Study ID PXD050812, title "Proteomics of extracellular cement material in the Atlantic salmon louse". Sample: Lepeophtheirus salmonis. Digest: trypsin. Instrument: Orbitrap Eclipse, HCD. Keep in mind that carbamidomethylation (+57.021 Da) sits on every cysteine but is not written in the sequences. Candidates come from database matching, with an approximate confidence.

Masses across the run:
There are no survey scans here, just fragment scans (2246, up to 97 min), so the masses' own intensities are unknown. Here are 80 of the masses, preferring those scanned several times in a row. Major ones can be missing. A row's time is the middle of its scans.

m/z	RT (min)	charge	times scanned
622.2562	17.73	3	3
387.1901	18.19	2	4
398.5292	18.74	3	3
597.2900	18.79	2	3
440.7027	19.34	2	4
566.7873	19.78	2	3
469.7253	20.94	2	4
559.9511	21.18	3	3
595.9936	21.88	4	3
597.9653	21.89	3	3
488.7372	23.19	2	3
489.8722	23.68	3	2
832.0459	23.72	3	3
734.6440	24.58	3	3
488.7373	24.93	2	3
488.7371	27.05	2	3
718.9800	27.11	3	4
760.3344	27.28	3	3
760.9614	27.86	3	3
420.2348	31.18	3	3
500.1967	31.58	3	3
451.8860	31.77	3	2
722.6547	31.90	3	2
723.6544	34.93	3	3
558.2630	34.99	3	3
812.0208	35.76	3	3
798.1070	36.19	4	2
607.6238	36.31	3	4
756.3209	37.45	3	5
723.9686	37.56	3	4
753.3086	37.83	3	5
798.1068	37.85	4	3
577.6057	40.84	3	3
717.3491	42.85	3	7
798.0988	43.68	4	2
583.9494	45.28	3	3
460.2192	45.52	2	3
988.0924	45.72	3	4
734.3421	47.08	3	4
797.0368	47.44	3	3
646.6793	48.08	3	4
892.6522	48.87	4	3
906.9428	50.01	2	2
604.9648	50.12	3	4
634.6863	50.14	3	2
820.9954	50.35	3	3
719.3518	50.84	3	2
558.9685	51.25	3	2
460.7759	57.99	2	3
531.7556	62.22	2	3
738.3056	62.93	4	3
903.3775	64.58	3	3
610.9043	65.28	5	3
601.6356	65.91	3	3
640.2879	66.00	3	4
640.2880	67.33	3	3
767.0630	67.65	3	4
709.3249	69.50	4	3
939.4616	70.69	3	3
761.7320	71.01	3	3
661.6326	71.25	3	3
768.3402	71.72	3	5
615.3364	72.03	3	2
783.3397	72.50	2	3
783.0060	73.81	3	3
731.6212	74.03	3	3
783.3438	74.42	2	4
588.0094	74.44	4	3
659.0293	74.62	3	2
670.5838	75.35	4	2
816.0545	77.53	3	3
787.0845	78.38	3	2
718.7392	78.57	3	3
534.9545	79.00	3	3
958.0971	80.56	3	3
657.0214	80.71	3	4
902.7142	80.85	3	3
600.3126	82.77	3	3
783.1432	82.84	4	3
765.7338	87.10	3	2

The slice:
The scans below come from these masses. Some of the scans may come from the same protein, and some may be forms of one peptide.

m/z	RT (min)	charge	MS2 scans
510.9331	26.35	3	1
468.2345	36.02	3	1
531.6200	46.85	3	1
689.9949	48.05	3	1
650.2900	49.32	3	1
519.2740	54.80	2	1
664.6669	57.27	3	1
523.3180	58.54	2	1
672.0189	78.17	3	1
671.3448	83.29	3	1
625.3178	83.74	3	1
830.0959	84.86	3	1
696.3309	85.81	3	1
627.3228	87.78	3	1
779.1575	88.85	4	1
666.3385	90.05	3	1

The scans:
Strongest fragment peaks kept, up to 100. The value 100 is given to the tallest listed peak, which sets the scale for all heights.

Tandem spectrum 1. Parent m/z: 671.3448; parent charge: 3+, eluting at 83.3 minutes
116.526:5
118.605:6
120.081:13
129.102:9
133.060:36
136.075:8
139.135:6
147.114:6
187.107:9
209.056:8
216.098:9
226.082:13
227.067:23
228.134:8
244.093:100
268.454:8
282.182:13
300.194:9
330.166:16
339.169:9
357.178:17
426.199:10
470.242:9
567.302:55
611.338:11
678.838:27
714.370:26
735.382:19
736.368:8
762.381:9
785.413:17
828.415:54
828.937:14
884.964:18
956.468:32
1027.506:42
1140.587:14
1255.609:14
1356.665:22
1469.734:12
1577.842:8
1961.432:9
Candidate: DQLSVLTDIAQNFPSHAR
Confidence: 99%
Explained peaks: 120.08 F immonium, 187.11 int SV, 216.10 a(2), 226.08 b(2)-H2O, 227.07 b(2)-NH3, 244.09 b(2), 282.18 int LSV-H2O, 300.19 int LSV, 330.17 int LTD, 339.17 b(3)-H2O, 357.18 b(3), 426.20 b(4)-H2O, 470.24 y(4), 567.30 y(5), 678.84 y(12)²⁺, 714.37 y(6), 735.38 y(13)²⁺, 828.42 y(7), 884.96 y(16)²⁺, 956.47 y(8), 1027.51 y(9), 1140.59 y(10), 1255.61 y(11), 1356.67 y(12), 1469.73 y(13)

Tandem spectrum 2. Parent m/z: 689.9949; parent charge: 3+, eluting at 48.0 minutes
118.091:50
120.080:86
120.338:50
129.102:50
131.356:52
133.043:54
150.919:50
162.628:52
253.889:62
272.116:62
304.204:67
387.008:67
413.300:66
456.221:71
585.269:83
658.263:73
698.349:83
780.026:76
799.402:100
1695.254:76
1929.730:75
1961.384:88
Candidate: VWHLGASCPNFTLEGHDK
Confidence: 60%
Close rivals: another sequence or form (prob. 40%)
Explained peaks: 120.08 F immonium, 129.10 y(1)-H2O, 133.04 C(cam) immonium, 456.22 y(4), 585.27 y(5), 698.35 y(6), 799.40 y(7)

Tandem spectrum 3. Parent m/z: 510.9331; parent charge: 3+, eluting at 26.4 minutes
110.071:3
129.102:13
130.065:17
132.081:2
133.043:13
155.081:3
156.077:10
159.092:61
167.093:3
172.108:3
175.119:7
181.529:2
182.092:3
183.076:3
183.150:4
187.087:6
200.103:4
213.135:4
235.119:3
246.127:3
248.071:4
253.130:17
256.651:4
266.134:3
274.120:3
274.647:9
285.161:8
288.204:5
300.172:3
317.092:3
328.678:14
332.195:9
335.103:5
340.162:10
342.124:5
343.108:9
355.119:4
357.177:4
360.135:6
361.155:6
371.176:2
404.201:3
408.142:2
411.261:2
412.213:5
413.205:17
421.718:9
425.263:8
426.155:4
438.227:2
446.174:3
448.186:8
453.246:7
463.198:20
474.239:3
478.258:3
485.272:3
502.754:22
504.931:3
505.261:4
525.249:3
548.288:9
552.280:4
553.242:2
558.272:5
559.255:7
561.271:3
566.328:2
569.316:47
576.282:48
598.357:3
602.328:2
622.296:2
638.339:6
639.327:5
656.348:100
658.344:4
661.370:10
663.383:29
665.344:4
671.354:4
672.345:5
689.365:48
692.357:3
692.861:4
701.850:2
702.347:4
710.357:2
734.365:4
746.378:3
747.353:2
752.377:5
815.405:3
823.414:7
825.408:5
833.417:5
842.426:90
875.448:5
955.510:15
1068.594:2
Candidate: KSSCIIWSGSHLR
Confidence: 70%
Close rivals: KSSCIIWSGSHIR (prob. 25%)
These differ only by I and L, which have the same mass.
Explained peaks (best match): 110.07 H immonium, 133.04 C(cam) immonium, 159.09 W immonium, 175.12 y(1), 213.14 y(3)²⁺, 246.13 int CI-CO, 248.07 int SC, 256.65 y(4)²⁺, 274.12 int CI, 285.16 y(5)²⁺, 288.20 y(2), 300.17 int IW, 317.09 int SSC-H2O, 328.68 y(6)²⁺, 335.10 int SSC, 361.16 int SCI, 413.21 y(7)-NH3²⁺, 421.72 y(7)²⁺, 425.26 y(3), 438.23 b(7)²⁺, 446.17 b(4)-NH3, 448.19 int SSCI, 463.20 b(4), 474.24 int SCII, 478.26 y(8)²⁺, 504.93 p-H2O³⁺, 505.26 p-NH3³⁺, 548.29 a(5), 558.27 b(5)-H2O, 559.26 b(5)-NH3, 569.32 y(5), 576.28 b(5), 622.30 b(11)²⁺, 638.34 y(6)-H2O, 639.33 y(6)-NH3, 656.35 y(6), 661.37 a(6), 671.35 b(6)-H2O, 672.35 b(6)-NH3, 689.37 b(6), 701.85 y(12)²⁺, 702.35 y(12)²⁺ iso1, 825.41 y(7)-NH3, 842.43 y(7), 875.45 b(7), 955.51 y(8), 1068.59 y(9)

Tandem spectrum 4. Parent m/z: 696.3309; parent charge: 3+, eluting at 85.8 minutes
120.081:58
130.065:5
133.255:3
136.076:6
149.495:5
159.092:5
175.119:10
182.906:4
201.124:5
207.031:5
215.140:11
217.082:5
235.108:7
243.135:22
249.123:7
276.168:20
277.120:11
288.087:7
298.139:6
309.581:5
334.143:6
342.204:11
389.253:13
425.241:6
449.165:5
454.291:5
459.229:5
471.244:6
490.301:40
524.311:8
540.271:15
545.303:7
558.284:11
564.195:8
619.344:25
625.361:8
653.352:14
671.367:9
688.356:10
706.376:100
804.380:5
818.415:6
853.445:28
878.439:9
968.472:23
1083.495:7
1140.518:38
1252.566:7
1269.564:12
Candidate: IEVESIFEGDDFSETLTR
Confidence: 99%
Explained peaks: 120.08 F immonium, 175.12 y(1), 201.12 int SI, 215.14 a(2), 217.08 int ES, 235.11 int FS, 243.14 b(2), 249.12 int FE-CO, 276.17 y(2), 277.12 int FE, 334.14 int FEG, 342.20 b(3), 389.25 y(3), 471.24 b(4), 490.30 y(4), 540.27 b(5)-H2O, 558.28 b(5), 619.34 y(5), 653.35 b(6)-H2O, 671.37 b(6), 706.38 y(6), 853.45 y(7), 968.47 y(8), 1083.50 y(9), 1140.52 y(10), 1269.56 y(11)

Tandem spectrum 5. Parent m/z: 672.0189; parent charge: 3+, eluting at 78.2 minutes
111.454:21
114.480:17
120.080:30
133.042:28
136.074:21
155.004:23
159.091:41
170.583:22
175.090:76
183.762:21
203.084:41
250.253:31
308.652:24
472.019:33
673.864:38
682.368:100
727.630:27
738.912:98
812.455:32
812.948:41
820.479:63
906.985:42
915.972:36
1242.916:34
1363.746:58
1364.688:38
Candidate: MASTFIGNSTAIQELFKR
Confidence: 65%
Close rivals: MASTFIGNSTAIQEIFKR (prob. 25%)
These differ only by I and L, which have the same mass.
Explained peaks (best match): 120.08 F immonium, 175.09 a(2), 203.08 b(2), 673.86 y(12)-NH3²⁺, 682.37 y(12)²⁺, 738.91 y(13)²⁺, 812.46 y(14)²⁺, 820.48 y(6), 1363.75 y(12)

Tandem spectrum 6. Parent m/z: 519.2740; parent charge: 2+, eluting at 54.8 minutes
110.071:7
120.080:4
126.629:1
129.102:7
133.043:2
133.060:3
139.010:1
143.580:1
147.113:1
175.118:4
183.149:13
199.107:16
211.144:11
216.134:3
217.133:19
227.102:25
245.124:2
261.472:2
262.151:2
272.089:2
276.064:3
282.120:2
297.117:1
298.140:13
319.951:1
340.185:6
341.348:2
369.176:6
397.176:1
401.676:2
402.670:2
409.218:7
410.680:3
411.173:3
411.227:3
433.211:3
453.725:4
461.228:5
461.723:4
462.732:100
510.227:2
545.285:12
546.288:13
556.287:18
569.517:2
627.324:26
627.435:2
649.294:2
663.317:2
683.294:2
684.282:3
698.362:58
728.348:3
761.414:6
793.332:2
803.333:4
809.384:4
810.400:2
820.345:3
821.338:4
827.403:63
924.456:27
Candidate: LPEAAFFSR
Confidence: 99%
Explained peaks: 120.08 F immonium, 175.12 y(1), 183.15 a(2), 199.11 int PE-CO, 211.14 b(2), 227.10 int PE, 245.12 y(2)-NH3, 262.15 y(2), 298.14 int PEA, 340.19 b(3), 369.18 int PEAA, 409.22 y(3), 411.23 b(4), 453.73 y(8)-H2O²⁺, 462.73 y(8)²⁺, 556.29 y(4), 627.32 y(5), 663.32 int PEAAFF, 698.36 y(6), 827.40 y(7), 924.46 y(8)

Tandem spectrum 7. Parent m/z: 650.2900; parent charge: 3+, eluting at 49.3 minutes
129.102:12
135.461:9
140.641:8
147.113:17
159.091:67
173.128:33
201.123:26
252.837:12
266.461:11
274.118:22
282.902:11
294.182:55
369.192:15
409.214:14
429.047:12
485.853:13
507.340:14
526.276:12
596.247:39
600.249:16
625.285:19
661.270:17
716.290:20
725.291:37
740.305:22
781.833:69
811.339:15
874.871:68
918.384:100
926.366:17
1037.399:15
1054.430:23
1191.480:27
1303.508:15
Candidate: ISWLEEHQDADSEDFK
Confidence: 99%
Explained peaks: 129.10 y(1)-H2O, 147.11 y(1), 159.09 W immonium, 173.13 a(2), 201.12 b(2), 274.12 int SW, 294.18 y(2), 369.19 b(3)-H2O, 409.21 y(3), 596.25 y(10)²⁺, 625.29 y(5), 716.29 y(12)-H2O²⁺, 725.29 y(12)²⁺, 740.31 y(6), 781.83 y(13)²⁺, 811.34 y(7), 874.87 y(14)²⁺, 918.38 y(15)²⁺, 926.37 y(8), 1037.40 y(9)-NH3, 1054.43 y(9), 1191.48 y(10), 1303.51 y(11)-NH3

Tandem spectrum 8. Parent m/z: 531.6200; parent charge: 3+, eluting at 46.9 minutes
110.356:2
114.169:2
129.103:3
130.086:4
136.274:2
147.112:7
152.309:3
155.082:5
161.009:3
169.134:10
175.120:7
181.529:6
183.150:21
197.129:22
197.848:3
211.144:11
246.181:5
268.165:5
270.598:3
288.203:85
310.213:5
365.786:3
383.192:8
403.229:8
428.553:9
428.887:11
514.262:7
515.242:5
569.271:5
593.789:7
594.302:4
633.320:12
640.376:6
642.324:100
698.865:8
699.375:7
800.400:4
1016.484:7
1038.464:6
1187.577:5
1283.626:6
Candidate: VPIPGLDTCGHSIVK
Confidence: 99%
Explained peaks: 129.10 y(1)-H2O, 130.09 y(1)-NH3, 147.11 y(1), 155.08 int PG, 169.13 a(2), 183.15 int PI-CO, 197.13 b(2), 211.14 int PI, 246.18 y(2), 268.17 int IPG, 310.21 b(3), 383.19 int PGLD, 428.55 y(12)³⁺, 428.89 y(12)³⁺ iso1, 593.79 y(11)²⁺, 633.32 y(12)-H2O²⁺, 640.38 y(6), 642.32 y(12)²⁺, 698.87 y(13)²⁺, 800.40 y(7), 1016.48 y(9), 1283.63 y(12)

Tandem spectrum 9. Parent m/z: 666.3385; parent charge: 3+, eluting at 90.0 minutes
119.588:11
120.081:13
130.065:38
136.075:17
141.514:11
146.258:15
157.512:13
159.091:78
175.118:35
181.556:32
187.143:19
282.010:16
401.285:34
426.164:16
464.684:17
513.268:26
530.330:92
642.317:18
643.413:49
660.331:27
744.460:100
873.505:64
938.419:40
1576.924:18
Candidate: SPSGLAFYDWETLELIR
Confidence: 99%
Explained peaks: 120.08 F immonium, 136.08 Y immonium, 159.09 W immonium, 175.12 y(1), 401.29 y(3), 426.16 int FYD, 513.27 b(6), 530.33 y(4), 642.32 b(7)-H2O, 643.41 y(5), 660.33 b(7), 744.46 y(6), 873.51 y(7), 938.42 b(9)

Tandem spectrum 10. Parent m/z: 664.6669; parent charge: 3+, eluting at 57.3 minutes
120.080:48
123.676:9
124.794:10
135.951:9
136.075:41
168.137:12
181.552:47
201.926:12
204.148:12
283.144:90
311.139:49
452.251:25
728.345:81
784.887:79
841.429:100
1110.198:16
Candidate: FYLIYTRPENQDSAFK
Confidence: 90%
Explained peaks: 120.08 F immonium, 136.08 Y immonium, 283.14 a(2), 311.14 b(2), 452.25 y(4), 728.35 y(12)²⁺, 784.89 y(13)²⁺, 841.43 y(14)²⁺

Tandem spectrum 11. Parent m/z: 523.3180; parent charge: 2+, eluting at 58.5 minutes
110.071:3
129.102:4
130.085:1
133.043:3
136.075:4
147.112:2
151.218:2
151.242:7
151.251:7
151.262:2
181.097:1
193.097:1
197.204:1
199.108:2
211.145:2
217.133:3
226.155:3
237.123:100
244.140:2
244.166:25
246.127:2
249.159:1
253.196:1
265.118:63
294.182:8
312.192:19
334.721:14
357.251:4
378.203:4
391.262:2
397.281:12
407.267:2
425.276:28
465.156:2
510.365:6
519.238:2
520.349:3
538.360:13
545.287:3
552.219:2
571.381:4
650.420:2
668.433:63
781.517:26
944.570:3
Candidate: TYLPTLIPK
Confidence: 99%
Explained peaks: 129.10 y(1)-H2O, 130.09 y(1)-NH3, 136.08 Y immonium, 147.11 y(1), 181.10 int PT-H2O, 199.11 int PT, 211.15 int LP, 226.16 y(2)-H2O, 237.12 a(2), 244.17 y(2), 265.12 b(2), 294.18 int LPT-H2O, 312.19 int LPT, 334.72 y(6)²⁺, 357.25 y(3), 378.20 b(3), 391.26 y(7)²⁺, 425.28 int LPTL, 571.38 y(5), 650.42 y(6)-H2O, 668.43 y(6), 781.52 y(7)

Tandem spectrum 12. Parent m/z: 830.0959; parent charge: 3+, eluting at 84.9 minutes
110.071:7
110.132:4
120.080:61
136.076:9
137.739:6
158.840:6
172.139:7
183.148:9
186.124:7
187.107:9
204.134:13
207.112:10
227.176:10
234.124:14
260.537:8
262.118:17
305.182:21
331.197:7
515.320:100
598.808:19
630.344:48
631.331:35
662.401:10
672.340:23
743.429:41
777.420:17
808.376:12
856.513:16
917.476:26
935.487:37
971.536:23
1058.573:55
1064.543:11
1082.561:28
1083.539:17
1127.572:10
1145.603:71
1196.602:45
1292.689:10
Candidate: LLIHNADGTFNFSSDLIDPLTGK
Confidence: 99%
Explained peaks: 110.07 H immonium, 120.08 F immonium, 186.12 y(2)-H2O, 187.11 y(2)-NH3, 204.13 y(2), 227.18 b(2), 234.12 int FN-CO, 262.12 int FN, 305.18 y(3), 515.32 y(5), 598.81 b(11)²⁺, 630.34 y(6), 662.40 b(6), 672.34 b(12)²⁺, 743.43 y(7), 777.42 b(7), 808.38 b(15)-NH3²⁺, 856.51 y(8), 917.48 b(9)-H2O, 935.49 b(9), 971.54 y(9), 1058.57 y(10), 1064.54 b(10)-H2O, 1082.56 b(10), 1083.54 b(20)-H2O²⁺, 1145.60 y(11), 1196.60 b(11), 1292.69 y(12)

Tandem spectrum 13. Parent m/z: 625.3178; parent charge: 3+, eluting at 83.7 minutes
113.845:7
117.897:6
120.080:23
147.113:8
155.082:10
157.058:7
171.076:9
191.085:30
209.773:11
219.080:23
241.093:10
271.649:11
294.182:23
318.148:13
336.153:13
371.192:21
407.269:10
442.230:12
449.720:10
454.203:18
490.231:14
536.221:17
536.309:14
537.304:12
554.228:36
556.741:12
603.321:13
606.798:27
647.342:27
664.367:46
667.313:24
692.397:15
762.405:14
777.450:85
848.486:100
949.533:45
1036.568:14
Candidate: M[Oxidation]ASTFIGNSTAIQELFK
Confidence: 70%
Close rivals: M[Oxidation]ASTFIGNSTAIQEIFK (prob. 25%)
These differ only by I and L, which have the same mass.
Explained peaks (best match): 120.08 F immonium, 147.11 y(1), 155.08 b(2)-CH4SO, 191.09 a(2), 219.08 b(2), 294.18 y(2), 318.15 int STF-H2O, 336.15 int STF, 371.19 int IQE, 407.27 y(3), 442.23 int AIQE, 490.23 b(5)-CH4SO, 536.22 b(5)-H2O, 536.31 y(4), 554.23 b(5), 647.34 y(5)-NH3, 664.37 y(5), 667.31 b(6), 777.45 y(6), 848.49 y(7), 949.53 y(8), 1036.57 y(9)

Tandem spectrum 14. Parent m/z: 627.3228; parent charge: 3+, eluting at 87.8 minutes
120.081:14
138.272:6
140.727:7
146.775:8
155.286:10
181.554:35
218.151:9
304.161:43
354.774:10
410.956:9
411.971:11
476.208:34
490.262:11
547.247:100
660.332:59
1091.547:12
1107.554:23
Candidate: VGGYILGEFGNLIAGDER
Confidence: 90%
Explained peaks: 120.08 F immonium, 304.16 y(2), 476.21 y(4), 490.26 b(5), 547.25 y(5), 660.33 y(6), 1091.55 y(10), 1107.55 b(11)

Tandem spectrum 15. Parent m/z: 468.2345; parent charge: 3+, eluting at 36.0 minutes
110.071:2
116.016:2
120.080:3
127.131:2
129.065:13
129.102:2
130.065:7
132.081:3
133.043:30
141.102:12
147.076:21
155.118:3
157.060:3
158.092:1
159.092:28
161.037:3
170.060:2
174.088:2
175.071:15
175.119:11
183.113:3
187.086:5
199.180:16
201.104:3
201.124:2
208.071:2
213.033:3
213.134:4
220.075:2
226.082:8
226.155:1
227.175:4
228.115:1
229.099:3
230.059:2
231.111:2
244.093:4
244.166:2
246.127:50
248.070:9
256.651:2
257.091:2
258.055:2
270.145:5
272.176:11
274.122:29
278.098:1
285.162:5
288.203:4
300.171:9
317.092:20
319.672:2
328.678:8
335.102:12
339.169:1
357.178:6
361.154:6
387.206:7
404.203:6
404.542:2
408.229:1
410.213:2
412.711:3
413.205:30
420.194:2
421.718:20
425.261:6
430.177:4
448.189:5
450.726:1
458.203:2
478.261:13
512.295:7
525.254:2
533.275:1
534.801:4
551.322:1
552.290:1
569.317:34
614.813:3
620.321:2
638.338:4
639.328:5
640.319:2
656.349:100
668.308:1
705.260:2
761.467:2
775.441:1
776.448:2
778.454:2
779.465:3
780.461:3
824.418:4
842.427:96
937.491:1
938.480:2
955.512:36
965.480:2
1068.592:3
Candidate: SSCIIWSGSHLR
Confidence: 70%
Close rivals: SSCIIWSGSHIR (prob. 25%)
These differ only by I and L, which have the same mass.
Explained peaks (best match): 110.07 H immonium, 133.04 C(cam) immonium, 147.08 a(2), 157.06 b(2)-H2O, 158.09 y(1)-NH3, 159.09 W immonium, 175.07 b(2), 175.12 y(1), 199.18 int II-CO, 213.13 y(3)²⁺, 220.08 int SC-CO, 227.18 int II, 230.06 int SC-H2O, 246.13 int CI-CO, 248.07 int SC, 256.65 y(4)²⁺, 272.18 int IW-CO, 274.12 int CI, 285.16 y(5)²⁺, 288.20 y(2), 300.17 int IW, 317.09 b(3)-H2O, 319.67 y(6)-H2O²⁺, 328.68 y(6)²⁺, 335.10 b(3), 361.15 int SCI, 387.21 int CII, 410.21 y(10)³⁺, 412.71 y(7)-H2O²⁺, 413.21 y(7)-NH3²⁺, 420.19 a(4), 421.72 y(7)²⁺, 425.26 y(3), 430.18 b(4)-H2O, 448.19 b(4), 478.26 y(8)²⁺, 512.30 y(4), 534.80 y(9)²⁺, 552.29 y(5)-NH3, 569.32 y(5), 614.81 y(10)²⁺, 638.34 y(6)-H2O, 639.33 y(6)-NH3, 656.35 y(6), 824.42 y(7)-H2O, 842.43 y(7), 938.48 y(8)-NH3, 955.51 y(8), 1068.59 y(9)

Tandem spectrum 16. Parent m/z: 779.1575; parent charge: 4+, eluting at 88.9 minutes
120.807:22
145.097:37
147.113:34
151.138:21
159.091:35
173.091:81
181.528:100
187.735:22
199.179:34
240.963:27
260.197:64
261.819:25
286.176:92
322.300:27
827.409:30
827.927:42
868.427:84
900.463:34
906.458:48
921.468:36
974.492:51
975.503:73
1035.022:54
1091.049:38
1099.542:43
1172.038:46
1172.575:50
Candidate: TALLLNSGFQDLWHIGDQTRPDLFDLK
Confidence: 90%
Explained peaks: 145.10 a(2), 147.11 y(1), 159.09 W immonium, 173.09 b(2), 260.20 y(2), 286.18 b(3), 827.93 y(14)²⁺, 1035.02 y(17)²⁺, 1172.58 y(19)²⁺

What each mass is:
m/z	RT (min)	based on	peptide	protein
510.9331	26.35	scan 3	KSSCIIWSGSHLR (I or L uncertain)	VWFD domain-containing protein (A0A0K2V7A9)
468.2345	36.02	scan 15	SSCIIWSGSHLR (I or L uncertain)	VWFD domain-containing protein (A0A0K2V7A9)
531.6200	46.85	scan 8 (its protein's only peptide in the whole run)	VPIPGLDTCGHSIVK	CLIP domain-containing serine protease (A0A7R8CJF4) (rests on one peptide)
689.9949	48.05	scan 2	VWHLGASCPNFTLEGHDK (uncertain)	Coatomer subunit beta' (W0NWG0), if the peptide is right
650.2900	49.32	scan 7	ISWLEEHQDADSEDFK	HSP70
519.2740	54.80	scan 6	LPEAAFFSR	Coatomer subunit beta' (W0NWG0)
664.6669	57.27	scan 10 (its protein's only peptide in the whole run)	FYLIYTRPENQDSAFK	Mars (rests on one peptide)
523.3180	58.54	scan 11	TYLPTLIPK	Coatomer subunit beta' (W0NWG0)
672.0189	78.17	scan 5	MASTFIGNSTAIQELFKR (I or L uncertain)	Tubulin beta chain (A0A7R8H826)
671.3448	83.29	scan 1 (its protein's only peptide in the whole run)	DQLSVLTDIAQNFPSHAR	UDP-glucose:glycoprotein glucosyltransferase (A0A0K2UY63) (rests on one peptide)
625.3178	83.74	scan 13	M[Oxidation]ASTFIGNSTAIQELFK (I or L uncertain)	Tubulin beta chain (A0A7R8H826)
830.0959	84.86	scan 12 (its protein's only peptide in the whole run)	LLIHNADGTFNFSSDLIDPLTGK	dpp3b (rests on one peptide)
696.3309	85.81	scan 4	IEVESIFEGDDFSETLTR	HSP70
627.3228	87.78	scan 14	VGGYILGEFGNLIAGDER	AP2A (A0A7R8H8X3)
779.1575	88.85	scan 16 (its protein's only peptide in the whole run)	TALLLNSGFQDLWHIGDQTRPDLFDLK	5oxoprolinaselike [Bombus impatiens] (A0A0K2TL20) (rests on one peptide)
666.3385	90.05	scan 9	SPSGLAFYDWETLELIR	Coatomer subunit beta' (W0NWG0)

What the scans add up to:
- Scans 3 and 15: 2 peptides of VWFD domain-containing protein (A0A0K2V7A9). These scans cover residues 108-120 of its 509 residues.
- Scans 4 and 7: 2 peptides of Endoplasmic reticulum chaperone BIP (HSP70, A0A0K2URQ7). These scans cover residues 304-321 and 599-614 of its 655 residues.
- Scans 5 and 13: 2 peptides of Tubulin beta chain (LSAA_8344, A0A7R8H826). These scans cover residues 363-380 of its 445 residues.
- Scans 6, 9 and 11: 3 peptides of Coatomer subunit beta' (W0NWG0). These scans cover residues 443-459 and 751-768 of its 894 residues. Scan 2 may belong here too.